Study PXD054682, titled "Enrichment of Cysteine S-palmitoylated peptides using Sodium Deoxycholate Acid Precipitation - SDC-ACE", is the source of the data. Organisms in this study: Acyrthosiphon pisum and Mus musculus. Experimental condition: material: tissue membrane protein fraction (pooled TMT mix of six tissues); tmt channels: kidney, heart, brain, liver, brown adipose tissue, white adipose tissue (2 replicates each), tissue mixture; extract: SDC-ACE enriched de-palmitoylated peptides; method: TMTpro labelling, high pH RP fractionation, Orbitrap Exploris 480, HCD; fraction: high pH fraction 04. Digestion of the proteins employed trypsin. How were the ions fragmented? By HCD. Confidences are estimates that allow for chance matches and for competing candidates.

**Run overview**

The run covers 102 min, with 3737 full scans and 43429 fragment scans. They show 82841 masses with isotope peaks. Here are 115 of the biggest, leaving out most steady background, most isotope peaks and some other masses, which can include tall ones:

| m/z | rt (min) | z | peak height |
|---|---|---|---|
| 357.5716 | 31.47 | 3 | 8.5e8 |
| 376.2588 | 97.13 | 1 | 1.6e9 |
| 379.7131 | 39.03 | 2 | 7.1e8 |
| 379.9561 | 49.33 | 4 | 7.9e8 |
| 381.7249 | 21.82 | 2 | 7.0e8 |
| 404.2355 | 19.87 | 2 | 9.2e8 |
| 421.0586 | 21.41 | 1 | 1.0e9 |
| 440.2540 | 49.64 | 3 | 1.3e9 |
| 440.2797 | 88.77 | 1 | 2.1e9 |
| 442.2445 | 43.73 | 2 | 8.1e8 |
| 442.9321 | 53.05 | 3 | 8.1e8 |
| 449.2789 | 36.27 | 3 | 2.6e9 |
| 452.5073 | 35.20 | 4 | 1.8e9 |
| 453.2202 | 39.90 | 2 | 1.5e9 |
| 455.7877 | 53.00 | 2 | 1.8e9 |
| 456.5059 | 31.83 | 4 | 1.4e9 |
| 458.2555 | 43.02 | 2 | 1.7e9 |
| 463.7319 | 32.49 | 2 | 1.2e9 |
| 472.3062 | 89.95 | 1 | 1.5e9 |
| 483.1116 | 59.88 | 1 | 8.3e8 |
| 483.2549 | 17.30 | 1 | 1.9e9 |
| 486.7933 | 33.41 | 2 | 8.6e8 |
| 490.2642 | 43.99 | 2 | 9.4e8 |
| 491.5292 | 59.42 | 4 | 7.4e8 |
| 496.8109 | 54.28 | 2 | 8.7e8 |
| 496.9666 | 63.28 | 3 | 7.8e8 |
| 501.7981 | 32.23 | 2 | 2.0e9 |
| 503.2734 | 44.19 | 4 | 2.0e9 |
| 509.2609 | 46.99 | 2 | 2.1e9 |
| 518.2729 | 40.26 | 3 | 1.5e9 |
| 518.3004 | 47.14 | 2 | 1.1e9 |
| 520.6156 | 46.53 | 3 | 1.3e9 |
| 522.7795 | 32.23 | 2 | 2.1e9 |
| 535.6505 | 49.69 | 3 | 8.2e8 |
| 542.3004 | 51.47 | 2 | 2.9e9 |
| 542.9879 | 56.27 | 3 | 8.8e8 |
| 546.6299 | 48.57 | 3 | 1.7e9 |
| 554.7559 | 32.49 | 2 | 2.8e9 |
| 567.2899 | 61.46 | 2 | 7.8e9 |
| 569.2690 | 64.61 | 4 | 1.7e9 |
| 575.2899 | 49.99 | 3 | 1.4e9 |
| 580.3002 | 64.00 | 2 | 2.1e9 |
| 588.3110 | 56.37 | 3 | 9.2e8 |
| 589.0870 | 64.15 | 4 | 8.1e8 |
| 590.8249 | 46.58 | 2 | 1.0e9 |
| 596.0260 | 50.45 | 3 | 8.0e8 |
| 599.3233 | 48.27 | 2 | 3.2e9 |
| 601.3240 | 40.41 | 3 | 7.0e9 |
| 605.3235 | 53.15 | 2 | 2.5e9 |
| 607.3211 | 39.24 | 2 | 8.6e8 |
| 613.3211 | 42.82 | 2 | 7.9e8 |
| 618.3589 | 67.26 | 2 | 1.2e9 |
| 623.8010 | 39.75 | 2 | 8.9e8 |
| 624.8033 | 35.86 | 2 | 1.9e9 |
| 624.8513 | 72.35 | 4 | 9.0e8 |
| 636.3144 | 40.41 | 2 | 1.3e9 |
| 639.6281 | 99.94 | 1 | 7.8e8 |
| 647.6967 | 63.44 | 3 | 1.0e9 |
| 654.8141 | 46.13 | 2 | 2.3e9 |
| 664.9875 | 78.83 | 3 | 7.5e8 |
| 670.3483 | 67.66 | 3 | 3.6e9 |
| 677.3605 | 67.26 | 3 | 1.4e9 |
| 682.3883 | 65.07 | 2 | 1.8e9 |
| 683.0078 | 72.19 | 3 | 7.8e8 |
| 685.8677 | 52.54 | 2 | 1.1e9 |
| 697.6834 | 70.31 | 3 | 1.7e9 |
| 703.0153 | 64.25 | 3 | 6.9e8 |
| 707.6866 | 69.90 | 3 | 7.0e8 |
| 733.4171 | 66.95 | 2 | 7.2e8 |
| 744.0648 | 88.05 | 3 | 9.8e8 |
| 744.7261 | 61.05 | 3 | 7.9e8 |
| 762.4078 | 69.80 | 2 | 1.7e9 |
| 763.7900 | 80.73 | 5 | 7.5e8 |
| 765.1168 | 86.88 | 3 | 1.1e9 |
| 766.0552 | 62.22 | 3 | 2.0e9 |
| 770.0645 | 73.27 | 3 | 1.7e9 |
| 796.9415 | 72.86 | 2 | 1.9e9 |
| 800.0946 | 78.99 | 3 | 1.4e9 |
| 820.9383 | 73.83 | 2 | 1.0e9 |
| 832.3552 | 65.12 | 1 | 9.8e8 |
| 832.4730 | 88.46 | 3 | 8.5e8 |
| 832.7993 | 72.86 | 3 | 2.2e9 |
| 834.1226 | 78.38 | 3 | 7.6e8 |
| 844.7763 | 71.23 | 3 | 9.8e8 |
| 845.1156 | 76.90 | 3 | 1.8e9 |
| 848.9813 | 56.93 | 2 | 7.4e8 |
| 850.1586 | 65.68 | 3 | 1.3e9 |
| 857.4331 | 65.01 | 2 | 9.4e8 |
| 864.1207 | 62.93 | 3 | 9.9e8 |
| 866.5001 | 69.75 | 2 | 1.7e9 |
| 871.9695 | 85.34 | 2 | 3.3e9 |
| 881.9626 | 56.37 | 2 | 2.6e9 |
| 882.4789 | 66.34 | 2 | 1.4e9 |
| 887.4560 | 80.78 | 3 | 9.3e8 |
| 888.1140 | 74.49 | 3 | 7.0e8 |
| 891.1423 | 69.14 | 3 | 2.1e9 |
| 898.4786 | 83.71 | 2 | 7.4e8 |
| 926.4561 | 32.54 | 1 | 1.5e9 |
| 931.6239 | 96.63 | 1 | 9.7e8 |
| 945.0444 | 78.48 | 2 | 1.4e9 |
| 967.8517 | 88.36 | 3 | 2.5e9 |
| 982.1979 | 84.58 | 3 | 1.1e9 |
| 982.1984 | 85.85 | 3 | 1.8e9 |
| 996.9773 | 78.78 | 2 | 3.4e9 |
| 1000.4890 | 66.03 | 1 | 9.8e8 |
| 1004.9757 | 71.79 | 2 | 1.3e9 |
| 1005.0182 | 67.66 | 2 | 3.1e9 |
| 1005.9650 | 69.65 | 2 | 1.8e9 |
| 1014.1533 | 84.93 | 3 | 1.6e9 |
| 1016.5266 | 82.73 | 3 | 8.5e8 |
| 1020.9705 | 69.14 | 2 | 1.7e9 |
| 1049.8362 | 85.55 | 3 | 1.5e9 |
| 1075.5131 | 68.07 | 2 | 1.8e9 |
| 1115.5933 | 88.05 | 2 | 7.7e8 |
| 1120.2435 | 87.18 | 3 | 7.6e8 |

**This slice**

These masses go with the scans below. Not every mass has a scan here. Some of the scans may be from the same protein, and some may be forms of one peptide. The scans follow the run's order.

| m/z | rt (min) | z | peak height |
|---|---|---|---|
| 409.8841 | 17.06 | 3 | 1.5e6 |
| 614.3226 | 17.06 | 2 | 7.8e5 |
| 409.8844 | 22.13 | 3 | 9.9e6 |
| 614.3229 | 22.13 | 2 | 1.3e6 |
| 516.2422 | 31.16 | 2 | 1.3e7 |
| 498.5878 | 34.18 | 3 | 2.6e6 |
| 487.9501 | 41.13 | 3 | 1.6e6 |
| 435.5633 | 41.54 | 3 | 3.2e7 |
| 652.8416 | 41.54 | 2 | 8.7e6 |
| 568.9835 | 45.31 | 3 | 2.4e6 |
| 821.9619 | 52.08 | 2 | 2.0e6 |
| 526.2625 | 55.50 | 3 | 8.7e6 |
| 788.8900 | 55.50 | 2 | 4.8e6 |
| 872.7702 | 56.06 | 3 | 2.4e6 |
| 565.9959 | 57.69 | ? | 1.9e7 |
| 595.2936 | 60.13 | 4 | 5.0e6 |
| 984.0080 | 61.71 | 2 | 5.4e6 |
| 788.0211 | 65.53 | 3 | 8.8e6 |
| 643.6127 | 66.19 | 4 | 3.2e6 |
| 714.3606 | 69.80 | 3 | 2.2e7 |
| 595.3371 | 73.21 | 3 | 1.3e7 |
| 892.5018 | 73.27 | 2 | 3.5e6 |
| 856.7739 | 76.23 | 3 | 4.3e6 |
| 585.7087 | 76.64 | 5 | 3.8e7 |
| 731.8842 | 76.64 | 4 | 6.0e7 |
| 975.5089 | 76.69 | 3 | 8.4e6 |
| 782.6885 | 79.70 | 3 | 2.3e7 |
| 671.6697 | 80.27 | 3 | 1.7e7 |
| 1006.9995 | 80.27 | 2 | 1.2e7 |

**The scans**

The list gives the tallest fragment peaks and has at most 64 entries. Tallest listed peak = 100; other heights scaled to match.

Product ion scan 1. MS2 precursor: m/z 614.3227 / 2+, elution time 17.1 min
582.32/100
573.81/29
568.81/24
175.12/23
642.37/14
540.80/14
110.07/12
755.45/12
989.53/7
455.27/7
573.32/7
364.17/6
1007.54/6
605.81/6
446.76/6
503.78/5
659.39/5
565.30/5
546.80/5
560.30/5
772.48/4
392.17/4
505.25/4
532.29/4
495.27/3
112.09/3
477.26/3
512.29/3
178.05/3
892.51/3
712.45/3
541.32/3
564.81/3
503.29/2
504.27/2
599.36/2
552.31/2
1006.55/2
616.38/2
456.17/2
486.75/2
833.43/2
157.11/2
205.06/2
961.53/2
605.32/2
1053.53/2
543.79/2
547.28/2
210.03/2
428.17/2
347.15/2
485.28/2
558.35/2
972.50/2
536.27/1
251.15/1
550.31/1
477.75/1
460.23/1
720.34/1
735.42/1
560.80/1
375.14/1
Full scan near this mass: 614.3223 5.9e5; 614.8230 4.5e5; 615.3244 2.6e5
Candidates, best first:
1. M(+15.99)GNHLTNLRR [high]
Labelled peaks: y1 at 175.12; y4 at 558.35; y5 at 659.39; y6 at 772.48; y7(2+) at 455.27; y8(2+) at 512.29; y9(2+) at 540.80; b2 at 205.06; b4 at 456.17; b9 at 1053.53; y1-H2O at 157.11; y4-NH3 at 541.32; y5-NH3 at 642.37; y6-NH3 at 755.45; y7-NH3 at 892.51; y7-NH3(2+) at 446.76; y8-NH3 at 1006.55; y8-H2O(2+) at 503.29; y8-NH3(2+) at 503.78; y9-NH3(2+) at 532.29; b4-CH4SO at 392.17; b5-CH4SO at 505.25; b7-CH4SO at 720.34; b8-CH4SO at 833.43; b9-CH4SO at 989.53; a4 at 428.17; p-CH4SO(2+) at 582.32; p-H2O(2+) at 605.32; p-NH3(2+) at 605.81; internal TNLR at 485.28; immonium H at 110.07; immonium R-NH3 at 112.09

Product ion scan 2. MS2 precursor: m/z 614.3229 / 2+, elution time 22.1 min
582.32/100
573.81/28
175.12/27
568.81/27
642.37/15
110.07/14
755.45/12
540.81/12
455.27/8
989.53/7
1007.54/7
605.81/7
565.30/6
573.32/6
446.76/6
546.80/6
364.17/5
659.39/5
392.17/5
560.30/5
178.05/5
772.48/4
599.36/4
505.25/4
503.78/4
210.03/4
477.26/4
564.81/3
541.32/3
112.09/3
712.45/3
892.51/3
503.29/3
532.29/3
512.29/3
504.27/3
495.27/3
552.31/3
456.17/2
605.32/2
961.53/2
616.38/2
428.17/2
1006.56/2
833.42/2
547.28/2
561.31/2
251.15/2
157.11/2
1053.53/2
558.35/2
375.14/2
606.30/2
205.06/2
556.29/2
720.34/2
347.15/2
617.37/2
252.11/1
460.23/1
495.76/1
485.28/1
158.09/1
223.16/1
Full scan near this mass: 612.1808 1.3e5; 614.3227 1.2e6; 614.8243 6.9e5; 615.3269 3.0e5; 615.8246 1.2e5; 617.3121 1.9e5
Same precursor as scan 1, but 5 min later. Recurring here: that scan's b9, y1, y4, y5, y6, y7(2+), y8(2+) and y9(2+).
Candidates, best first:
1. M(+15.99)GNHLTNLRR [high]
Labelled peaks: y1 at 175.12; y4 at 558.35; y5 at 659.39; y6 at 772.48; y7(2+) at 455.27; y8(2+) at 512.29; y9(2+) at 540.81; b2 at 205.06; b4 at 456.17; b9 at 1053.53; y1-H2O at 157.11; y1-NH3 at 158.09; y4-NH3 at 541.32; y5-NH3 at 642.37; y6-NH3 at 755.45; y7-NH3 at 892.51; y7-NH3(2+) at 446.76; y8-NH3 at 1006.56; y8-H2O(2+) at 503.29; y8-NH3(2+) at 503.78; y9-NH3(2+) at 532.29; b4-CH4SO at 392.17; b5-CH4SO at 505.25; b6-CH4SO at 606.30; b7-CH4SO at 720.34; b8-CH4SO at 833.42; b9-CH4SO at 989.53; a4 at 428.17; p-CH4SO(2+) at 582.32; p-H2O(2+) at 605.32; p-NH3(2+) at 605.81; internal TNLR at 485.28; immonium H at 110.07; immonium R-NH3 at 112.09

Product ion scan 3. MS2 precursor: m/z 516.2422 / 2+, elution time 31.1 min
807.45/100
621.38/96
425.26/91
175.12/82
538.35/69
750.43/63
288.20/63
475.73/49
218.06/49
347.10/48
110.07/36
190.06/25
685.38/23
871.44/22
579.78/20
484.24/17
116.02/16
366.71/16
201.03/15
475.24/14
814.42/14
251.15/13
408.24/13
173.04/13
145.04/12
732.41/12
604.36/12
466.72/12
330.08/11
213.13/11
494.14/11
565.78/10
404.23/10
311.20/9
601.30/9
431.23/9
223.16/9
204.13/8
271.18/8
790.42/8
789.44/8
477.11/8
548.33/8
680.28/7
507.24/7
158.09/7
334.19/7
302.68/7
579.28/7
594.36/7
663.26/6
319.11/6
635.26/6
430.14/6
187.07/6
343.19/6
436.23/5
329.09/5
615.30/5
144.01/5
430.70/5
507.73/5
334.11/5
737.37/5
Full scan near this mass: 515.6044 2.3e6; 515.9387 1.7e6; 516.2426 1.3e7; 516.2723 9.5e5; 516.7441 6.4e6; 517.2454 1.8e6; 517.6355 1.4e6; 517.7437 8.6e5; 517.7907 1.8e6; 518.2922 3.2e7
Candidates, best first:
1. C(+57.02)GEM(+15.99)LHIR [high]
Labelled peaks: y1 at 175.12; y2 at 288.20; y3 at 425.26; y4 at 538.35; y5 at 685.38; y5(2+) at 343.19; y6 at 814.42; y7 at 871.44; y7(2+) at 436.23; b2 at 218.06; b3 at 347.10; b4 at 494.14; y1-NH3 at 158.09; y2-NH3 at 271.18; y3-NH3 at 408.24; y5-CH4SO at 621.38; y5-CH4SO(2+) at 311.20; y6-CH4SO at 750.43; y7-CH4SO at 807.45; y7-CH4SO(2+) at 404.23; b3-H2O at 329.09; b4-CH4SO at 430.14; b6-CH4SO at 680.28; a2 at 190.06; a3 at 319.11; p-CH4SO(2+) at 484.24; p-H2O(2+) at 507.24; p-NH3(2+) at 507.73; internal GE at 187.07; internal LH-CO at 223.16; internal LH at 251.15; internal GEM(+15.99) at 334.11; immonium H at 110.07

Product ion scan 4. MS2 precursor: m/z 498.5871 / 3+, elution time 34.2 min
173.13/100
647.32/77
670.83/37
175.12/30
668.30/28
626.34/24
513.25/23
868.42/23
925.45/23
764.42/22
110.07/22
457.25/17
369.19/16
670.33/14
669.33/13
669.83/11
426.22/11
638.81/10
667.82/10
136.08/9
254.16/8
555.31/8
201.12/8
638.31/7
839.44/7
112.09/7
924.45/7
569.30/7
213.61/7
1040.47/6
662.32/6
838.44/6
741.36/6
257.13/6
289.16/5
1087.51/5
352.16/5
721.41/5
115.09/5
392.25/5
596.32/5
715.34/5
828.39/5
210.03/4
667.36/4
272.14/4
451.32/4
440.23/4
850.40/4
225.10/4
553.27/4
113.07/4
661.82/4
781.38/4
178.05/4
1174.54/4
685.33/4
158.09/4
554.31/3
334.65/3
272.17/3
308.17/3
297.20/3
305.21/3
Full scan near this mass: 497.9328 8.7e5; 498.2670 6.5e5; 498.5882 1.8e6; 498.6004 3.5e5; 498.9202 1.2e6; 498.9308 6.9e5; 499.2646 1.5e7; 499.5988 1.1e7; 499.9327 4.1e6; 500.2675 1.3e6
Candidates, best first:
1. SIPRDPSDLSHNR [high]
Labelled peaks: y1 at 175.12; y2 at 289.16; y3 at 426.22; y3(2+) at 213.61; y4 at 513.25; y4(2+) at 257.13; y5 at 626.34; y6 at 741.36; y7 at 828.39; y8 at 925.45; y9 at 1040.47; y11(2+) at 647.32; b2 at 201.12; b5 at 569.30; b8 at 868.42; y1-NH3 at 158.09; y2-NH3 at 272.14; y11-H2O(2+) at 638.31; y11-NH3(2+) at 638.81; b8-H2O at 850.40; a2 at 173.13; internal SH at 225.10; internal PR at 254.16; internal PRD at 369.19; internal PRDPS at 553.27; internal PRDPSD at 668.30; immonium H at 110.07; immonium R-NH3 at 112.09

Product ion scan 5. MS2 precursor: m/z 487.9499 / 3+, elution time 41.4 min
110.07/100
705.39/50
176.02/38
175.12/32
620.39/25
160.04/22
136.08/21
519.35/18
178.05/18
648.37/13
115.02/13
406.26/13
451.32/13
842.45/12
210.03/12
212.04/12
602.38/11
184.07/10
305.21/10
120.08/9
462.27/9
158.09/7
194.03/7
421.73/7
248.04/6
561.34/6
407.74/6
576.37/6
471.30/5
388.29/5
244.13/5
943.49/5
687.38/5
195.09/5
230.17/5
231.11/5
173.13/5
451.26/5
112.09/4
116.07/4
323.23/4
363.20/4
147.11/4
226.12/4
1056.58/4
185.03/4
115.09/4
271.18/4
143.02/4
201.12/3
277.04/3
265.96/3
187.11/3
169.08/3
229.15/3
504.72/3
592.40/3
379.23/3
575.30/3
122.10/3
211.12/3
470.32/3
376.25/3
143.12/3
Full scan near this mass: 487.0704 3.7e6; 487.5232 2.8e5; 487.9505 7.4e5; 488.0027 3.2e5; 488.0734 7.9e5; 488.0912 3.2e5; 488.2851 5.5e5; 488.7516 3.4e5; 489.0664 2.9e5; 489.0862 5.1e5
Candidates, best first:
1. (+304.21)-TLTHGSVVSTR [high]
Labelled peaks: y1 at 175.12; y3 at 363.20; y4 at 462.27; y5 at 561.34; y6 at 648.37; y7 at 705.39; y8 at 842.45; y8(2+) at 421.73; y9 at 943.49; y10 at 1056.58; b1 at 406.26; b2 at 519.35; b3 at 620.39; b4(2+) at 379.23; b5(2+) at 407.74; b6(2+) at 451.26; y1-NH3 at 158.09; y7-H2O at 687.38; b3-H2O at 602.38; a3 at 592.40; internal SV at 187.11; internal HG at 195.09; immonium H at 110.07; immonium R-NH3 at 112.09; tag ion at 305.21

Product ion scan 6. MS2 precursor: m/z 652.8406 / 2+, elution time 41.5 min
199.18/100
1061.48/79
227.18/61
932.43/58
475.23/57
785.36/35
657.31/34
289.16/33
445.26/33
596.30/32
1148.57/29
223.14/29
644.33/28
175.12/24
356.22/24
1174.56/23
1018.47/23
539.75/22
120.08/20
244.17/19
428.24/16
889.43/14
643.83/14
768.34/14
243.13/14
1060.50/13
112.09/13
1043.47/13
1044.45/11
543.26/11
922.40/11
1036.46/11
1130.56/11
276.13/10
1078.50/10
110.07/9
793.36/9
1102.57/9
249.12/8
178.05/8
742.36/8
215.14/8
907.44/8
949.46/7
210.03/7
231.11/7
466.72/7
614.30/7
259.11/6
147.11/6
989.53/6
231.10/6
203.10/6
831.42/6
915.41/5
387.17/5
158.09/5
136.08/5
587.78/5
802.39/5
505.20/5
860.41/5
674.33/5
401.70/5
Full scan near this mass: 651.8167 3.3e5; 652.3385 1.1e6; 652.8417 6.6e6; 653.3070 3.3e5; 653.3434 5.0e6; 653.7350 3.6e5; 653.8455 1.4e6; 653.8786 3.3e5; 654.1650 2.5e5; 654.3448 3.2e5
Candidates, best first:
1. LLEFQNDRGGR [high]
Labelled peaks: y1 at 175.12; y3 at 289.16; y4 at 445.26; y6 at 674.33; y7 at 802.39; y7(2+) at 401.70; y8 at 949.46; y8(2+) at 475.23; y9 at 1078.50; y9(2+) at 539.75; y10(2+) at 596.30; b2 at 227.18; b3 at 356.22; b7 at 860.41; b10 at 1130.56; y1-NH3 at 158.09; y4-NH3 at 428.24; y5-NH3 at 543.26; y6-NH3 at 657.31; y7-NH3 at 785.36; y8-NH3 at 932.43; y8-NH3(2+) at 466.72; y9-H2O at 1060.50; y9-NH3 at 1061.48; y10-NH3 at 1174.56; y10-NH3(2+) at 587.78; a2 at 199.18; a10 at 1102.57; p-H2O(2+) at 643.83; p-NH3(2+) at 644.33; internal LE-CO at 215.14; internal LE at 243.13; internal FQ at 276.13; internal FQND at 505.20; immonium R-NH3 at 112.09; immonium F at 120.08

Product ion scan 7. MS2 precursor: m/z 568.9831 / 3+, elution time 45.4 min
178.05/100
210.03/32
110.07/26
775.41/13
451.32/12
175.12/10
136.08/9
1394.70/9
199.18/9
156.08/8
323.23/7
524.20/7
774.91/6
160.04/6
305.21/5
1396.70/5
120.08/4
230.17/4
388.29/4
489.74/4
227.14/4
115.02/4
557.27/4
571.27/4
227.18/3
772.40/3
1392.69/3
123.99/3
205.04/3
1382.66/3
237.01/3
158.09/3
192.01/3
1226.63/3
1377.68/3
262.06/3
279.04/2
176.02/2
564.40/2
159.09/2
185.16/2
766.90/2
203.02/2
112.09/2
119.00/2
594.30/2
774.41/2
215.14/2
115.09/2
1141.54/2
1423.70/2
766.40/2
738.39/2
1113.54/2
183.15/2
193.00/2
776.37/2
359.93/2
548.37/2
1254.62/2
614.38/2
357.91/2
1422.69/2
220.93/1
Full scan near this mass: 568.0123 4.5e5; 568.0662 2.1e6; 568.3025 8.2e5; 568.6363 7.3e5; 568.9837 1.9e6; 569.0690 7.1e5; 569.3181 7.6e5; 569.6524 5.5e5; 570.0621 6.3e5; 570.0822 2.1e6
Candidates, best first:
1. (+304.21)-RDC(+57.02)QNYIK(+304.21) [fairly high]
Labelled peaks: y1 at 451.32; y2 at 564.40; b5(2+) at 489.74; b6 at 1141.54; b6(2+) at 571.27; b7 at 1254.62; a6 at 1113.54; a7 at 1226.63; immonium R-NH3 at 112.09; immonium Y at 136.08; tag ion at 305.21

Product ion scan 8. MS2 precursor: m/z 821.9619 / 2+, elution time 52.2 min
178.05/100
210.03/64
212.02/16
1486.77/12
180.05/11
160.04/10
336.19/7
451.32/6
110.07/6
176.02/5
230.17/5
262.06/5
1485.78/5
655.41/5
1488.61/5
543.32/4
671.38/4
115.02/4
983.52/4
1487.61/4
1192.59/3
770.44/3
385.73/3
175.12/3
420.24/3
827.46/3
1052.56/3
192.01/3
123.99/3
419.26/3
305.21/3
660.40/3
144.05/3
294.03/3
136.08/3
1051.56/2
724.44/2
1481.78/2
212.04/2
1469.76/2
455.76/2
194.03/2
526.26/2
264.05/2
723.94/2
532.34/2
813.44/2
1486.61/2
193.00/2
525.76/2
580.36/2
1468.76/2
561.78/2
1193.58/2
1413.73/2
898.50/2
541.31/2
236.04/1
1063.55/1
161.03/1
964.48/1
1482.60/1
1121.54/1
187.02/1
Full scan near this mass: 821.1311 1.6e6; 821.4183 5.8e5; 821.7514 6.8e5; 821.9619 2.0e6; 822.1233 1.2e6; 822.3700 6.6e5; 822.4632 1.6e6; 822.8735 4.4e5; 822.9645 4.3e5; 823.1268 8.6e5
Candidates, best first:
1. (+304.21)-NLQGC(+57.02)SVEK(+304.21) [medium]
Labelled peaks: y1 at 451.32; y2 at 580.36; y6 at 983.52; b1 at 419.26; b2 at 532.34; b3 at 660.40; b6 at 964.48; b7 at 1063.55; b8 at 1192.59; p-NH3(2+) at 813.44; tag ion at 305.21

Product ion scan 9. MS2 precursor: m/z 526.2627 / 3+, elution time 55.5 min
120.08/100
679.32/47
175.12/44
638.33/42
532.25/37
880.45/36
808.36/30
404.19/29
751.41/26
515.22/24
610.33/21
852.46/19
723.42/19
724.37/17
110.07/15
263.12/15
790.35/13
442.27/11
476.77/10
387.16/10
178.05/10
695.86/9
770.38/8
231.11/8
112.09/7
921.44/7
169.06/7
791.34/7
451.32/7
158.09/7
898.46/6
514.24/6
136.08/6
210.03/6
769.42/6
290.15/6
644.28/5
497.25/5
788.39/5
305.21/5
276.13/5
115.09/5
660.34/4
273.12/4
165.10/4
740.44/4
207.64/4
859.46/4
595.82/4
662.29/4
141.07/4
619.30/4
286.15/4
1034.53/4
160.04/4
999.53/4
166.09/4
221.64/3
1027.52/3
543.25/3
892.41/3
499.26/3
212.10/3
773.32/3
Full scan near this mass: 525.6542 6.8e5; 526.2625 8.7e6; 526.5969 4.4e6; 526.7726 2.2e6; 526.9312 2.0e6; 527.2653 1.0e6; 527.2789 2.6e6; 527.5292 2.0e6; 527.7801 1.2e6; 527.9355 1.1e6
Candidates, best first:
1. EGAERLLEFQNDR [high]
Labelled peaks: y1 at 175.12; y2 at 290.15; y3 at 404.19; y4 at 532.25; y5 at 679.32; y6 at 808.36; y7 at 921.44; y8 at 1034.53; y9(2+) at 595.82; y10(2+) at 660.34; y11(2+) at 695.86; y12(2+) at 724.37; b5 at 543.25; b7 at 769.42; b8 at 898.46; y1-NH3 at 158.09; y2-NH3 at 273.12; y3-NH3 at 387.16; y4-H2O at 514.24; y4-NH3 at 515.22; y5-NH3 at 662.29; y6-H2O at 790.35; y6-NH3 at 791.34; b2-H2O at 169.06; b5-H2O(2+) at 263.12; b6-H2O at 638.33; b7-H2O at 751.41; b8-H2O at 880.45; b9-H2O at 1027.52; internal FQ at 276.13; internal ER at 286.15; immonium R-NH3 at 112.09; immonium F at 120.08

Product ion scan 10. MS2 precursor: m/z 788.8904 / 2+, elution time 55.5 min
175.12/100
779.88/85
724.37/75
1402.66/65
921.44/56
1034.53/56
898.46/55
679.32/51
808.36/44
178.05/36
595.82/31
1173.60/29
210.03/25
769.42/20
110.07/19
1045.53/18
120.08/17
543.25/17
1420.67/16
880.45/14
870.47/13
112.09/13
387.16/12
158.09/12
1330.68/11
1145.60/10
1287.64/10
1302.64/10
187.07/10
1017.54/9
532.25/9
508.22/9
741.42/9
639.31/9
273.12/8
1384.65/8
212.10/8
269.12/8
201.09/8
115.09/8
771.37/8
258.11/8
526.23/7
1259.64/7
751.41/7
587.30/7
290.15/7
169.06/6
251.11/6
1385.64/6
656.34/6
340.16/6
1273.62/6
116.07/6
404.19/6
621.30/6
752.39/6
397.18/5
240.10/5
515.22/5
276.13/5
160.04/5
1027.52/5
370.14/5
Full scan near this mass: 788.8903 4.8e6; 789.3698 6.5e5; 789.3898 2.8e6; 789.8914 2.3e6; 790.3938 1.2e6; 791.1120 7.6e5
Same neutral mass as scan 9, at another charge and at about the same time. Shared peaks include that scan's y3, y4, y5, y6, y7, y8, y9(2+) and y12(2+).
Candidates, best first:
1. EGAERLLEFQNDR [high]
Labelled peaks: y1 at 175.12; y2 at 290.15; y3 at 404.19; y4 at 532.25; y5 at 679.32; y6 at 808.36; y7 at 921.44; y8 at 1034.53; y9(2+) at 595.82; y12(2+) at 724.37; b2 at 187.07; b3 at 258.11; b5 at 543.25; b6 at 656.34; b7 at 769.42; b8 at 898.46; b9 at 1045.53; b10 at 1173.60; b10(2+) at 587.30; b11 at 1287.64; b12 at 1402.66; y1-NH3 at 158.09; y2-NH3 at 273.12; y3-NH3 at 387.16; y4-NH3 at 515.22; y10-NH3 at 1302.64; b2-H2O at 169.06; b3-H2O at 240.10; b5-NH3 at 526.23; b6-NH3 at 639.31; b7-H2O at 751.41; b7-NH3 at 752.39; b8-H2O at 880.45; b9-H2O at 1027.52; b12-H2O at 1384.65; b12-NH3 at 1385.64; a7 at 741.42; a8 at 870.47; a9 at 1017.54; a10 at 1145.60; a11 at 1259.64; p-H2O(2+) at 779.88; internal AE at 201.09; internal FQ at 276.13; immonium R-NH3 at 112.09; immonium F at 120.08

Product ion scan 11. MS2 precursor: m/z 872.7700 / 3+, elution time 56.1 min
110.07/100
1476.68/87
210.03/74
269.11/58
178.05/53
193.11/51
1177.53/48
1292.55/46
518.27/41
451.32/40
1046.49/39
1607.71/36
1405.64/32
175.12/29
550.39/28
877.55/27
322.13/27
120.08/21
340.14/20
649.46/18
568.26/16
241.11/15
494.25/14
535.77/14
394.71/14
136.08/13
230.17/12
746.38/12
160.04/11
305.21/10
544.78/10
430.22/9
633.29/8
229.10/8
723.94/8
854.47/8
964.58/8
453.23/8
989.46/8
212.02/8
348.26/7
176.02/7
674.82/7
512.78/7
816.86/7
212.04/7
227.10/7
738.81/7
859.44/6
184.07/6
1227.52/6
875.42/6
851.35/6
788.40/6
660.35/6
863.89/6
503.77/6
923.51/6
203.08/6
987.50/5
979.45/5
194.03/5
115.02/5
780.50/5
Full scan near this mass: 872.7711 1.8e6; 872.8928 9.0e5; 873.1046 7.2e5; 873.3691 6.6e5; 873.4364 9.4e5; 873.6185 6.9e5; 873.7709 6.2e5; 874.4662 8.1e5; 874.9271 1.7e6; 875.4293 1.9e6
Candidates, best first:
1. (+304.21)-AM(+15.99)HQAQTMEGC(+57.02)SSPMVVK(+304.21) [high]
Labelled peaks: y1 at 451.32; y2 at 550.39; y3 at 649.46; y4 at 780.50; y5 at 877.55; y6 at 964.58; b3 at 660.35; b4 at 788.40; b4(2+) at 394.71; b5 at 859.44; b5(2+) at 430.22; b6 at 987.50; b6(2+) at 494.25; b7(2+) at 544.78; b9(2+) at 674.82; b6-CH4SO at 923.51; b7-H2O(2+) at 535.77; a1 at 348.26; immonium H at 110.07; tag ion at 305.21

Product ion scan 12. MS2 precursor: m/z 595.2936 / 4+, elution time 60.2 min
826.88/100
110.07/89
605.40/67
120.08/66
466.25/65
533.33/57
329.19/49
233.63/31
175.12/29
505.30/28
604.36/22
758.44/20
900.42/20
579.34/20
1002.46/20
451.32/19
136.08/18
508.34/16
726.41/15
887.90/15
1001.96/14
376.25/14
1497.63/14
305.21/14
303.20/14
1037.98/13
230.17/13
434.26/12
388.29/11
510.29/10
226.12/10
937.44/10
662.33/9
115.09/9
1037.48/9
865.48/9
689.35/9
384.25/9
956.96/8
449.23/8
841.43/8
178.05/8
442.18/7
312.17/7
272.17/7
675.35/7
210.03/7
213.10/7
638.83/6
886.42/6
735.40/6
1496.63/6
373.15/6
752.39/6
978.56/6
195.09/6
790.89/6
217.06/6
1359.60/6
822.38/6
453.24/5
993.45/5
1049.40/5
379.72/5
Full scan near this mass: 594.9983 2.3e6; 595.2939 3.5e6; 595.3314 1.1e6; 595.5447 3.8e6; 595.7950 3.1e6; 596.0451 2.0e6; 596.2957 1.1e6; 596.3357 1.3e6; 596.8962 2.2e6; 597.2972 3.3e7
Candidates, best first:
1. (+304.21)-AEVMQRPC(+57.02)TC(+57.02)DFLHGPR [high]
Labelled peaks: y1 at 175.12; y2 at 272.17; y3 at 329.19; y4 at 466.25; y4(2+) at 233.63; y5 at 579.34; y6 at 726.41; y7 at 841.43; y11 at 1359.60; y13(2+) at 822.38; y14(2+) at 887.90; y15(2+) at 937.44; y16(2+) at 1001.96; b1 at 376.25; b2 at 505.30; b3 at 604.36; b4 at 735.40; b6(2+) at 510.29; b8(2+) at 638.83; b9(2+) at 689.35; b11(2+) at 826.88; b12(2+) at 900.42; b13(2+) at 956.96; y3-NH3 at 312.17; y4-NH3 at 449.23; y16-NH3(2+) at 993.45; internal HG at 195.09; immonium H at 110.07; immonium F at 120.08; tag ion at 305.21; y16(2+)+i at 1002.46

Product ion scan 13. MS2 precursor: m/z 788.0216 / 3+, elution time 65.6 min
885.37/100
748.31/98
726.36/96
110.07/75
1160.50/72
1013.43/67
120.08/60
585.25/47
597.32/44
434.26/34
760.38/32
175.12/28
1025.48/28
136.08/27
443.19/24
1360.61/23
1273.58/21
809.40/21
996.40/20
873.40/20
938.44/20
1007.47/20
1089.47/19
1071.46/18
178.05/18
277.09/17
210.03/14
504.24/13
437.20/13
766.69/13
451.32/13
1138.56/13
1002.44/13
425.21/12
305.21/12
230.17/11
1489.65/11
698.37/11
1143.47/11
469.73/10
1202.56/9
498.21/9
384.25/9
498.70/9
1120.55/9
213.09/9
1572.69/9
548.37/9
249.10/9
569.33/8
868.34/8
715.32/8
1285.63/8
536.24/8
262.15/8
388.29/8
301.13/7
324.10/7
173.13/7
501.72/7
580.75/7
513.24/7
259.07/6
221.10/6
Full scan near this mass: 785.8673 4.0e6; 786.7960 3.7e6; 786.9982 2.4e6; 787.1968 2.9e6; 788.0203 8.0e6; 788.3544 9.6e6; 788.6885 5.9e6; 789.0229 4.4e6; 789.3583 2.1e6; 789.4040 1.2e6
Candidates, best first:
1. (+304.21)-EYEM(+15.99)ESLFQHYC(+57.02)YSR [high]
Labelled peaks: y1 at 175.12; y2 at 262.15; y3 at 425.21; y4 at 585.25; y5 at 748.31; y6 at 885.37; y6(2+) at 443.19; y7 at 1013.43; y8 at 1160.50; y8(2+) at 580.75; y9 at 1273.58; y10 at 1360.61; y11 at 1489.65; b1 at 434.26; b2 at 597.32; b3 at 726.36; b4 at 873.40; b5 at 1002.44; b6 at 1089.47; b7 at 1202.56; y6-NH3 at 868.34; y7-NH3 at 996.40; y7-H2O(2+) at 498.21; y7-NH3(2+) at 498.70; y8-NH3 at 1143.47; y12-CH4SO at 1572.69; b4-CH4SO at 809.40; b5-CH4SO at 938.44; b6-CH4SO at 1025.48; b6-H2O at 1071.46; b7-CH4SO at 1138.56; b8-CH4SO at 1285.63; a2 at 569.33; a3 at 698.37; p-CH4SO(3+) at 766.69; internal EM(+15.99)-H2O at 259.07; internal EM(+15.99) at 277.09; internal HY at 301.13; internal YC(+57.02) at 324.10; immonium H at 110.07; immonium F at 120.08; immonium Y at 136.08; tag ion at 305.21

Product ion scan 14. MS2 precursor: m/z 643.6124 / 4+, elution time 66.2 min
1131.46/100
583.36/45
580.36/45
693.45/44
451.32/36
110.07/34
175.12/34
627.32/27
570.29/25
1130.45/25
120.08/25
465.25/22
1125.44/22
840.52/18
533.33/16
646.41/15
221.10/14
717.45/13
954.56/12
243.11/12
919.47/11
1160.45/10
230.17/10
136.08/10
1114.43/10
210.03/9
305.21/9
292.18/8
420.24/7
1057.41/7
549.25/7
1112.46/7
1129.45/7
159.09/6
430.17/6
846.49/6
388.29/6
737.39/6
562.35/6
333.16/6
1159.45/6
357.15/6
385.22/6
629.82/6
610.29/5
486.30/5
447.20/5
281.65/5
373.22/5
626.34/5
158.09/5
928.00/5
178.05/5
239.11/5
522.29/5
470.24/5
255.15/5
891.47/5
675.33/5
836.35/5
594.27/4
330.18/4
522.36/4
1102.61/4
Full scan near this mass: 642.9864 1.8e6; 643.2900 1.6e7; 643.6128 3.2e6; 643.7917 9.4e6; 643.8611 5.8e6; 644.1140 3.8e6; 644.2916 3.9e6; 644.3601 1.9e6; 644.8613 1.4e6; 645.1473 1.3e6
Candidates, best first:
1. (+304.21)-DLLAEQQPHHLTTTVPLTPR [high]
Labelled peaks: y1 at 175.12; y3 at 373.22; y4 at 486.30; y5 at 583.36; y5(2+) at 292.18; y16(2+) at 928.00; b1 at 420.24; b2 at 533.33; b3 at 646.41; b4 at 717.45; b5 at 846.49; b7 at 1102.61; b10(2+) at 737.39; y1-NH3 at 158.09; y2-NH3 at 255.15; immonium H at 110.07; tag ion at 305.21

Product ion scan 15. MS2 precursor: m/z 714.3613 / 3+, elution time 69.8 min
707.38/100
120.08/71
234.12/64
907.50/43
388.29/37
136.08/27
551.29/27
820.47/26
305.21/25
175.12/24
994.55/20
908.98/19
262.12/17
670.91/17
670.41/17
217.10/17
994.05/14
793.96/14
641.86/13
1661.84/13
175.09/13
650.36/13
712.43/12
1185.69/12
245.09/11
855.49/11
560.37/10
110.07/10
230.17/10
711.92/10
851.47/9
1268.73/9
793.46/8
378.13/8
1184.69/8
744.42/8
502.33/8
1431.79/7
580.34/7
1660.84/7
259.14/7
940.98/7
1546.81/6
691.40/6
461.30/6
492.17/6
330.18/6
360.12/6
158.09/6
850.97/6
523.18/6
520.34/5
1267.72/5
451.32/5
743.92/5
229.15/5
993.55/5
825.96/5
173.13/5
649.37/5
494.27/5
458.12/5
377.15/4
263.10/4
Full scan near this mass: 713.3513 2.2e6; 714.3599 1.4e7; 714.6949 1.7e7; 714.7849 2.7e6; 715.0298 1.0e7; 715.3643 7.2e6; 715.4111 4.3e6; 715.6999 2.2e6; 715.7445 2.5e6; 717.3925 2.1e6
Candidates, best first:
1. NFDDYM(+15.99)K(+304.21)SLGVGFATR [high]
Labelled peaks: y1 at 175.12; y4 at 494.27; y5 at 551.29; y6 at 650.36; y7 at 707.38; y8 at 820.47; y9 at 907.50; y10(2+) at 670.41; y11(2+) at 743.92; b2 at 262.12; b3 at 377.15; b4 at 492.17; y1-NH3 at 158.09; y2-NH3 at 259.14; y3-NH3 at 330.18; y11-CH4SO(2+) at 711.92; b2-NH3 at 245.09; b3-NH3 at 360.12; a2 at 234.12; internal FD at 263.10; internal FDD at 378.13; internal K(+304.21)S-H2O at 502.33; internal K(+304.21)S at 520.34; internal M(+15.99)K(+304.21) at 580.34; immonium F at 120.08; immonium Y at 136.08; tag ion at 305.21; y10(2+)+i at 670.91; y11-CH4SO(2+)+i at 712.43; y11(2+)+i at 744.42

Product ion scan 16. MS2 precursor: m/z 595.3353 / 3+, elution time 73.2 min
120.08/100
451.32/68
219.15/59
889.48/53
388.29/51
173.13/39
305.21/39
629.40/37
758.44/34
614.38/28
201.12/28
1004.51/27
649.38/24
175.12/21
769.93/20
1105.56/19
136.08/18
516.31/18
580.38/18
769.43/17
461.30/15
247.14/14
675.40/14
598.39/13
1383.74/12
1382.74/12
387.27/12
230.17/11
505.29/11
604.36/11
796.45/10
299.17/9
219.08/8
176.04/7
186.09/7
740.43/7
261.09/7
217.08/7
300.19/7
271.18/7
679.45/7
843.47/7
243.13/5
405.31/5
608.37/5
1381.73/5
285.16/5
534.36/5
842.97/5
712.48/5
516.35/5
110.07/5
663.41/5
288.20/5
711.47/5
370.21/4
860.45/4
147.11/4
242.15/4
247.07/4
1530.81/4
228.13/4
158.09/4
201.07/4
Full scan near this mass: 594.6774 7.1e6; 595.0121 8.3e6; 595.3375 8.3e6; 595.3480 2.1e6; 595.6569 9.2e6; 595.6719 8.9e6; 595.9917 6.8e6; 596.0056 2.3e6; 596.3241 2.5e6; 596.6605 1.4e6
Candidates, best first:
1. VFK(+304.21)TDMELEVLR [high]
Labelled peaks: y1 at 175.12; y2 at 288.20; y3 at 387.27; y4 at 516.31; y5 at 629.40; y6 at 758.44; y7 at 889.48; y8 at 1004.51; y9 at 1105.56; y10(2+) at 769.43; y11(2+) at 842.97; b2 at 247.14; b3 at 679.45; y1-NH3 at 158.09; y2-NH3 at 271.18; y6-H2O at 740.43; a2 at 219.15; internal TD at 217.08; internal DM-CO at 219.08; internal EL at 243.13; internal DM at 247.07; internal ME at 261.09; internal K(+304.21)T-H2O at 516.35; internal K(+304.21)T at 534.36; internal FK(+304.21) at 580.38; internal K(+304.21)TD at 649.38; internal FK(+304.21)TD at 796.45; immonium F at 120.08; tag ion at 305.21; y10(2+)+i at 769.93; y11(2+)+i at 843.47

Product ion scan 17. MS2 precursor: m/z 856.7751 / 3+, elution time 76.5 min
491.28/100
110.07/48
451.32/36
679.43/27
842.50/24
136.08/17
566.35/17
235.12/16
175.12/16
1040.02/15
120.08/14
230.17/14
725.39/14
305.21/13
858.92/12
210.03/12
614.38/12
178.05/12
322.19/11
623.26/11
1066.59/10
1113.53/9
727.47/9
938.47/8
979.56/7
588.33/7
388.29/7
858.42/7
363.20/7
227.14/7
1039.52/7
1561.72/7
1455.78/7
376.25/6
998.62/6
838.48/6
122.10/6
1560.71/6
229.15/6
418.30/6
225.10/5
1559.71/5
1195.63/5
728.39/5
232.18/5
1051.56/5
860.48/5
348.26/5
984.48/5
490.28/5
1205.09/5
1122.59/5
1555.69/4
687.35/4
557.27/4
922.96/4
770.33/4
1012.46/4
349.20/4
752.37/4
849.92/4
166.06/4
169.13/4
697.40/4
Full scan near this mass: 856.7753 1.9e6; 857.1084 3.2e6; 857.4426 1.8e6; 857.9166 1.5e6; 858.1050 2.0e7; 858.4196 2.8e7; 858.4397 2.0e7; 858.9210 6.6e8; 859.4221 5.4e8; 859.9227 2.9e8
Candidates, best first:
1. (+304.21)-ADPHLC(+57.02)DFLESHYLDK(+304.21) [high]
Labelled peaks: y1 at 451.32; y2 at 566.35; y3 at 679.43; y4 at 842.50; y5 at 979.56; y5(2+) at 490.28; y6 at 1066.59; y7 at 1195.63; y9 at 1455.78; y9(2+) at 728.39; y14(2+) at 1039.52; b1 at 376.25; b2 at 491.28; b3 at 588.33; b4 at 725.39; b4(2+) at 363.20; b5 at 838.48; b7 at 1113.53; b7(2+) at 557.27; b9(2+) at 687.35; a1 at 348.26; a4 at 697.40; internal SH at 225.10; internal PH at 235.12; internal PHLC(+57.02)D at 623.26; internal PHLC(+57.02)DF at 770.33; immonium H at 110.07; immonium F at 120.08; immonium Y at 136.08; tag ion at 305.21; y14(2+)+i at 1040.02

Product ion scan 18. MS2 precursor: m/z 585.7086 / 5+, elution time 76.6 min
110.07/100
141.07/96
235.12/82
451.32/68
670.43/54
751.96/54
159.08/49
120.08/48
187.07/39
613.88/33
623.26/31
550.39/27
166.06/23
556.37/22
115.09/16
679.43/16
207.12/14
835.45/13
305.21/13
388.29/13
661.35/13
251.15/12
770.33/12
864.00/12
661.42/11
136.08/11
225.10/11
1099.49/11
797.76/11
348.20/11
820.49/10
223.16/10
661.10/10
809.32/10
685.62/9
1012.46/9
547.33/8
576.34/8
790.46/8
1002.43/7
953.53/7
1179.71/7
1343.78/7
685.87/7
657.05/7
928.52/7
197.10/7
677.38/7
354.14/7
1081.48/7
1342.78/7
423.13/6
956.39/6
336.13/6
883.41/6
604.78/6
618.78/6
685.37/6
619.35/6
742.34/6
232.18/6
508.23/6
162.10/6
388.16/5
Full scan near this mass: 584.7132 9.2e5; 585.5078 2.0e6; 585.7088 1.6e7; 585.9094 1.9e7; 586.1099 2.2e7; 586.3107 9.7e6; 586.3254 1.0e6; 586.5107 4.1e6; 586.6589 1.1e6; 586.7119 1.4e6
Candidates, best first:
1. ADPHLC(+57.02)DFLESHYLDK(+304.21)EVK(+304.21) [high]
Labelled peaks: y1 at 451.32; y2 at 550.39; y3 at 679.43; y4(2+) at 556.37; y5(2+) at 613.88; y6(2+) at 670.43; y7(2+) at 751.96; y8(2+) at 820.49; y8(3+) at 547.33; y9(2+) at 864.00; y9(3+) at 576.34; y10(2+) at 928.52; y10(3+) at 619.35; y11(3+) at 657.05; y14(3+) at 797.76; y15(3+) at 835.45; b2 at 187.07; b7 at 809.32; b8 at 956.39; y3-H2O at 661.42; a2 at 159.08; internal SH-CO at 197.10; internal PH-CO at 207.12; internal HL-CO at 223.16; internal SH at 225.10; internal PH at 235.12; internal HL at 251.15; internal ESH-H2O at 336.13; internal PHL at 348.20; internal ESH at 354.14; internal SHY at 388.16; internal C(+57.02)DF at 423.13; internal PHLC(+57.02) at 508.23; internal PHLC(+57.02)D at 623.26; internal DK(+304.21)E at 677.38; internal PHLC(+57.02)DF at 770.33; internal LDK(+304.21)E at 790.46; immonium H at 110.07; immonium F at 120.08; immonium Y at 136.08; tag ion at 305.21

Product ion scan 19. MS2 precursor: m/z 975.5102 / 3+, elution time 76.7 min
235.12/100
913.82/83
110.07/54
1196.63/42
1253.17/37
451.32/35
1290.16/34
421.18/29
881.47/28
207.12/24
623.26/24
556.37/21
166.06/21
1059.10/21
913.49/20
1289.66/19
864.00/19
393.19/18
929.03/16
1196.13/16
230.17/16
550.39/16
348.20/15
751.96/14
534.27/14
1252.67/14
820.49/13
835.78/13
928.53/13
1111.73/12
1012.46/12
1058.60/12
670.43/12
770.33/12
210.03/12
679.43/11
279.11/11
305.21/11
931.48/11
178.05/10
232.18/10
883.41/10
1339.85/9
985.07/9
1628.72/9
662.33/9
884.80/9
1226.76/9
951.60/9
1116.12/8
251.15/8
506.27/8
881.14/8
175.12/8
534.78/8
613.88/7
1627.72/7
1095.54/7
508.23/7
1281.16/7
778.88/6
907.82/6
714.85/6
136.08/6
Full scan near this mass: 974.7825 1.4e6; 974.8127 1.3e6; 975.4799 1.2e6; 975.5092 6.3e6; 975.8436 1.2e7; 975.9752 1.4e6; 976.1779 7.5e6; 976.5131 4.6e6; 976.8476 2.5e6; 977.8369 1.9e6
The same neutral mass as scan 18, in a different charge state and at about the same time. Shared peaks include scan 18's y3, y4(2+), y5(2+), y6(2+), y7(2+), y8(2+), y9(2+) and y10(2+).
Candidates, best first:
1. ADPHLC(+57.02)DFLESHYLDK(+304.21)EVK(+304.21) [high]
Labelled peaks: y1 at 451.32; y2 at 550.39; y3 at 679.43; y4 at 1111.73; y4(2+) at 556.37; y5 at 1226.76; y5(2+) at 613.88; y6 at 1339.85; y6(2+) at 670.43; y7(2+) at 751.96; y8(2+) at 820.49; y9(2+) at 864.00; y10(2+) at 928.53; y11(2+) at 985.07; y12(2+) at 1058.60; y13(2+) at 1116.12; y14(2+) at 1196.13; y15(2+) at 1252.67; y16(3+) at 881.14; y17(3+) at 913.49; b4 at 421.18; b5 at 534.27; a4 at 393.19; a5 at 506.27; internal PHL at 348.20; internal PHLC(+57.02) at 508.23; internal PHLC(+57.02)D at 623.26; internal PHLC(+57.02)DF at 770.33; immonium H at 110.07; immonium Y at 136.08; tag ion at 305.21; y10(2+)+i at 929.03; y12(2+)+i at 1059.10; y14(2+)+i at 1196.63; y15(2+)+i at 1253.17

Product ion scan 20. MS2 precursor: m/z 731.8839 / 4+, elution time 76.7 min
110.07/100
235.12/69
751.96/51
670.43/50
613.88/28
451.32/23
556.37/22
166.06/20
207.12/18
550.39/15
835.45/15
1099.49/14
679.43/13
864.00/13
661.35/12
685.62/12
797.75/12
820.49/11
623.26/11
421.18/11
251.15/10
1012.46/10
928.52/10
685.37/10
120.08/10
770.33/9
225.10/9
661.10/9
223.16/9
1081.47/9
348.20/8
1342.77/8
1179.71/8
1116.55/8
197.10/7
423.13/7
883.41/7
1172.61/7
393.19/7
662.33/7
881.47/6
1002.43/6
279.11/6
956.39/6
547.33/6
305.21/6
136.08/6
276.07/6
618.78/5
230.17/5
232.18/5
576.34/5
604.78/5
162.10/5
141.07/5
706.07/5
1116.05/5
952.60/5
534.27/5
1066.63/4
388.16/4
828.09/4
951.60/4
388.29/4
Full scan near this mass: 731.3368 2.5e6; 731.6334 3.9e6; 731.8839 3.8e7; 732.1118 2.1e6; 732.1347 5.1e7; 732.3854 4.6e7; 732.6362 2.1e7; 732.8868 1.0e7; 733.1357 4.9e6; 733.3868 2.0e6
The same neutral mass as scan 18, at another charge and at about the same time. Recurring here: that scan's y7(2+), y8(2+), y8(3+), y9(2+), y9(3+), y10(2+), y14(3+) and y15(3+).
Candidates, best first:
1. ADPHLC(+57.02)DFLESHYLDK(+304.21)EVK(+304.21) [high]
Labelled peaks: y1 at 451.32; y2 at 550.39; y3 at 679.43; y4(2+) at 556.37; y5(2+) at 613.88; y6(2+) at 670.43; y7(2+) at 751.96; y8(2+) at 820.49; y8(3+) at 547.33; y9(2+) at 864.00; y9(3+) at 576.34; y10(2+) at 928.52; y12(3+) at 706.07; y14(3+) at 797.75; y15(3+) at 835.45; y16(4+) at 661.10; y17(4+) at 685.37; b4 at 421.18; b5 at 534.27; b8 at 956.39; a4 at 393.19; internal SH-CO at 197.10; internal PH-CO at 207.12; internal HL-CO at 223.16; internal SH at 225.10; internal PH at 235.12; internal HL at 251.15; internal C(+57.02)D at 276.07; internal PHL at 348.20; internal SHY at 388.16; internal C(+57.02)DF at 423.13; internal PHLC(+57.02)D at 623.26; internal PHLC(+57.02)DF at 770.33; immonium H at 110.07; immonium F at 120.08; immonium Y at 136.08; tag ion at 305.21; y16(4+)+i at 661.35; y17(4+)+i at 685.62

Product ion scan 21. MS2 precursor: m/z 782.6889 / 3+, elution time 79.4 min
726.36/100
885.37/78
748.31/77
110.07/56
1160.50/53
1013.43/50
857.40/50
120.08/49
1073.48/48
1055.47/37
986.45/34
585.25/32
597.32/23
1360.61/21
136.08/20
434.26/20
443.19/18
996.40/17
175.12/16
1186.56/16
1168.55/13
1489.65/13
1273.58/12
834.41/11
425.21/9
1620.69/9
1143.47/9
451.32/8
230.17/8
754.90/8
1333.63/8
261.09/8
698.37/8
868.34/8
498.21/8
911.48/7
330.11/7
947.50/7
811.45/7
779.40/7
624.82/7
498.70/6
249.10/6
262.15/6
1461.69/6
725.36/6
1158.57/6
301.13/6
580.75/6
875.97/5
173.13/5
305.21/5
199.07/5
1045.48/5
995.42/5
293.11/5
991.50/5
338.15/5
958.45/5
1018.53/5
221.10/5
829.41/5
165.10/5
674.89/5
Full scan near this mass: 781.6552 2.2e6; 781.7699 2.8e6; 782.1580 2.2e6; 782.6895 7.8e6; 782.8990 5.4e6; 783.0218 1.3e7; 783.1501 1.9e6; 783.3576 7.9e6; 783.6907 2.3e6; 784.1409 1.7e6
Compared with scan 13, the neutral mass is about 16.00 Da lighter. The peaks in common include that scan's y6, y6(2+), y7, y8, y8(2+), y9, y10 and y11. Moved by the same mass: scan 13's b4 to 857.40, b5 to 986.45, b6 to 1073.48, b7 to 1186.56.
Candidates, best first:
1. (+304.21)-EYEMESLFQHYC(+57.02)YSR [high]
Labelled peaks: y1 at 175.12; y2 at 262.15; y3 at 425.21; y4 at 585.25; y5 at 748.31; y6 at 885.37; y6(2+) at 443.19; y7 at 1013.43; y8 at 1160.50; y8(2+) at 580.75; y9 at 1273.58; y10 at 1360.61; y11 at 1489.65; y12 at 1620.69; b1 at 434.26; b2 at 597.32; b3 at 726.36; b4 at 857.40; b5 at 986.45; b6 at 1073.48; b7 at 1186.56; b8 at 1333.63; b9 at 1461.69; y6-NH3 at 868.34; y7-H2O at 995.42; y7-NH3 at 996.40; y7-H2O(2+) at 498.21; y7-NH3(2+) at 498.70; y8-NH3 at 1143.47; b6-H2O at 1055.47; b7-H2O at 1168.55; a3 at 698.37; a4 at 829.41; a5 at 958.45; a6 at 1045.48; a7 at 1158.57; internal EM at 261.09; internal YE at 293.11; internal HY at 301.13; immonium H at 110.07; immonium F at 120.08; immonium Y at 136.08; tag ion at 305.21

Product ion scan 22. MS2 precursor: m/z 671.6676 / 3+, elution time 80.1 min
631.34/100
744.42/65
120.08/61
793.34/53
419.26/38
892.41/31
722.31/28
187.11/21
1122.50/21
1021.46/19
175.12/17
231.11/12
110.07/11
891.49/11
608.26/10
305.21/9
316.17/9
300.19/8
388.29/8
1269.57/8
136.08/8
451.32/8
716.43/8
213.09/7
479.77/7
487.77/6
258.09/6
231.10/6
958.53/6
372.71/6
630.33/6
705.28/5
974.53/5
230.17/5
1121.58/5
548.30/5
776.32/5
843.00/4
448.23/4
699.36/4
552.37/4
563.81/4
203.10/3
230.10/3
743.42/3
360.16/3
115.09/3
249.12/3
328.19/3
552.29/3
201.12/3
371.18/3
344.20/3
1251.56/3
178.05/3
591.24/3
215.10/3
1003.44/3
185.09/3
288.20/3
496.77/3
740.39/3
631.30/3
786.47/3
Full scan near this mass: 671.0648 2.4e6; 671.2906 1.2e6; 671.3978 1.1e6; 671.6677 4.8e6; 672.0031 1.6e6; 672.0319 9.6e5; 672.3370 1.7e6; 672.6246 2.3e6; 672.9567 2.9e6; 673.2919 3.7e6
Candidates, best first:
1. (+304.21)-NPDIFTEVANC(+57.02)C(+57.02)IR [high]
Labelled peaks: y1 at 175.12; y2 at 288.20; y3 at 448.23; y4 at 608.26; y5 at 722.31; y6 at 793.34; y7 at 892.41; y8 at 1021.46; y9 at 1122.50; y10 at 1269.57; b1 at 419.26; b3 at 631.34; b4 at 744.42; b5 at 891.49; b7 at 1121.58; y4-NH3 at 591.24; y5-NH3 at 705.28; y6-NH3 at 776.32; y8-H2O at 1003.44; y10-H2O at 1251.56; b6-H2O at 974.53; a4 at 716.43; internal PD-CO at 185.09; internal TE-CO at 203.10; internal PD at 213.09; internal TE at 231.10; internal FT-H2O at 231.11; internal FT at 249.12; immonium F at 120.08; tag ion at 305.21

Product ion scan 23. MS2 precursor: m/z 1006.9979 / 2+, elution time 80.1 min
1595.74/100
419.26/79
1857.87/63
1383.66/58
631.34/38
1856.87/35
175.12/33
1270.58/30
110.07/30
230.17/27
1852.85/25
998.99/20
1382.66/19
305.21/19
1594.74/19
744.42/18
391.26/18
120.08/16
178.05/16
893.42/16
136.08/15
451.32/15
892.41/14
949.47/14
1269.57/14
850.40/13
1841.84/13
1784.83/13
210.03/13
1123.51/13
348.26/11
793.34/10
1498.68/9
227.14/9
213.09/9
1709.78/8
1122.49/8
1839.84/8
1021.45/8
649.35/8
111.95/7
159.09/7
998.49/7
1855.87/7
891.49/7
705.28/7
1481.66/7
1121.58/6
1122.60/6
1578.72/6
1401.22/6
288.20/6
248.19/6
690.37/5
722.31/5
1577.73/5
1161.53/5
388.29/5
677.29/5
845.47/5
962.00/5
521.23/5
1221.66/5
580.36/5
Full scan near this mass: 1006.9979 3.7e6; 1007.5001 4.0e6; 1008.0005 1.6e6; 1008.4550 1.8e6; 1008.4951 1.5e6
The same neutral mass as scan 22, at another charge and at about the same time. Recurring here: scan 22's b7, y1, y2, y5, y6, y7, y8 and y10.
Candidates, best first:
1. (+304.21)-NPDIFTEVANC(+57.02)C(+57.02)IR [high]
Labelled peaks: y1 at 175.12; y2 at 288.20; y5 at 722.31; y6 at 793.34; y7 at 892.41; y8 at 1021.45; y10 at 1269.57; y11 at 1382.66; y13 at 1594.74; b1 at 419.26; b3 at 631.34; b4 at 744.42; b5 at 891.49; b7 at 1121.58; y5-NH3 at 705.28; a1 at 391.26; p-NH3(2+) at 998.49; immonium F at 120.08; tag ion at 305.21; y7+i at 893.42

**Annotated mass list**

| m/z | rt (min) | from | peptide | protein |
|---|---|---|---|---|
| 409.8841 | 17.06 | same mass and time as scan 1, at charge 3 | M(+15.99)GNHLTNLRR | Ftl1 |
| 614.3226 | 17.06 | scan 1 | M(+15.99)GNHLTNLRR | Ftl1 |
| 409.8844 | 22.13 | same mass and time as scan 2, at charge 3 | M(+15.99)GNHLTNLRR | Ftl1 |
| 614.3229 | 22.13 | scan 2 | M(+15.99)GNHLTNLRR | Ftl1 |
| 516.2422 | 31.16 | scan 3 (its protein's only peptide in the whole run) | C(+57.02)GEM(+15.99)LHIR | Aqp3 (rests on one peptide) |
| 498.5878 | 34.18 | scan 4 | SIPRDPSDLSHNR | Eepd1 |
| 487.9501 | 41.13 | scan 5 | (+304.21)-TLTHGSVVSTR | Fabp3 |
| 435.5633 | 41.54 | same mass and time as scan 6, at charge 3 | LLEFQNDRGGR | Ftl1 |
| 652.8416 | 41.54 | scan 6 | LLEFQNDRGGR | Ftl1 |
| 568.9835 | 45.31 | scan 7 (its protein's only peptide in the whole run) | (+304.21)-RDC(+57.02)QNYIK(+304.21) | Sema4b (rests on one peptide) |
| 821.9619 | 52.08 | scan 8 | (+304.21)-NLQGC(+57.02)SVEK(+304.21) (uncertain) | Eepd1, if the peptide is right |
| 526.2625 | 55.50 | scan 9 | EGAERLLEFQNDR | Ftl1 |
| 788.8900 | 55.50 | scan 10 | EGAERLLEFQNDR | Ftl1 |
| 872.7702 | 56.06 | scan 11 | (+304.21)-AM(+15.99)HQAQTMEGC(+57.02)SSPMVVK(+304.21) | Celf1 |
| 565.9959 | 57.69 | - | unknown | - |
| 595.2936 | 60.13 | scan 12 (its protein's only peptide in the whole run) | (+304.21)-AEVMQRPC(+57.02)TC(+57.02)DFLHGPR | Kcnh2 (rests on one peptide) |
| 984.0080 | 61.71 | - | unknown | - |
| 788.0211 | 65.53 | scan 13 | (+304.21)-EYEM(+15.99)ESLFQHYC(+57.02)YSR | Pepd |
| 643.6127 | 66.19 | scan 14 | (+304.21)-DLLAEQQPHHLTTTVPLTPR | Eepd1 |
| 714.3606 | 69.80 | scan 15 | NFDDYM(+15.99)K(+304.21)SLGVGFATR | Fabp3 |
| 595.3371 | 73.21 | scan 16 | VFK(+304.21)TDMELEVLR | Pepd |
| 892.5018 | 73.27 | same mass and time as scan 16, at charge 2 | VFK(+304.21)TDMELEVLR | Pepd |
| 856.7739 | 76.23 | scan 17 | (+304.21)-ADPHLC(+57.02)DFLESHYLDK(+304.21) | a variant or close relative of Ftl1 |
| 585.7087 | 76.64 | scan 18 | ADPHLC(+57.02)DFLESHYLDK(+304.21)EVK(+304.21) | a variant or close relative of Ftl1 |
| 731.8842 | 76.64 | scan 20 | ADPHLC(+57.02)DFLESHYLDK(+304.21)EVK(+304.21) | a variant or close relative of Ftl1 |
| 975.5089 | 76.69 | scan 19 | ADPHLC(+57.02)DFLESHYLDK(+304.21)EVK(+304.21) | a variant or close relative of Ftl1 |
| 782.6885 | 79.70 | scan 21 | (+304.21)-EYEMESLFQHYC(+57.02)YSR | Pepd |
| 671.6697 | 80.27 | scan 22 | (+304.21)-NPDIFTEVANC(+57.02)C(+57.02)IR | Huwe1 |
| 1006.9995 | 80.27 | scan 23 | (+304.21)-NPDIFTEVANC(+57.02)C(+57.02)IR | Huwe1 |

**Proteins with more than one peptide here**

- Scans 1, 2, 6, 9, 10, 17, 18, 19 and 20: 5 peptides of Ferritin light chain 1 (Ftl1, P29391) or of its close relatives.
- Scans 4 and 14: 2 peptides of Endonuclease/exonuclease/phosphatase family domain-containing protein 1 (Eepd1, Q3TGW2). These scans cover residues 10-22 and 117-136 of its 569 residues. Scan 8 may belong here too.
- Scans 5 and 15: 2 peptides of Fatty acid-binding protein, heart (Fabp3, P11404). These scans cover residues 16-31 and 117-127 of its 133 residues.
- Scans 13, 16 and 21: 2 peptides of Xaa-Pro dipeptidase (Pepd, Q11136). These scans cover residues 185-196 and 219-233 of its 493 residues.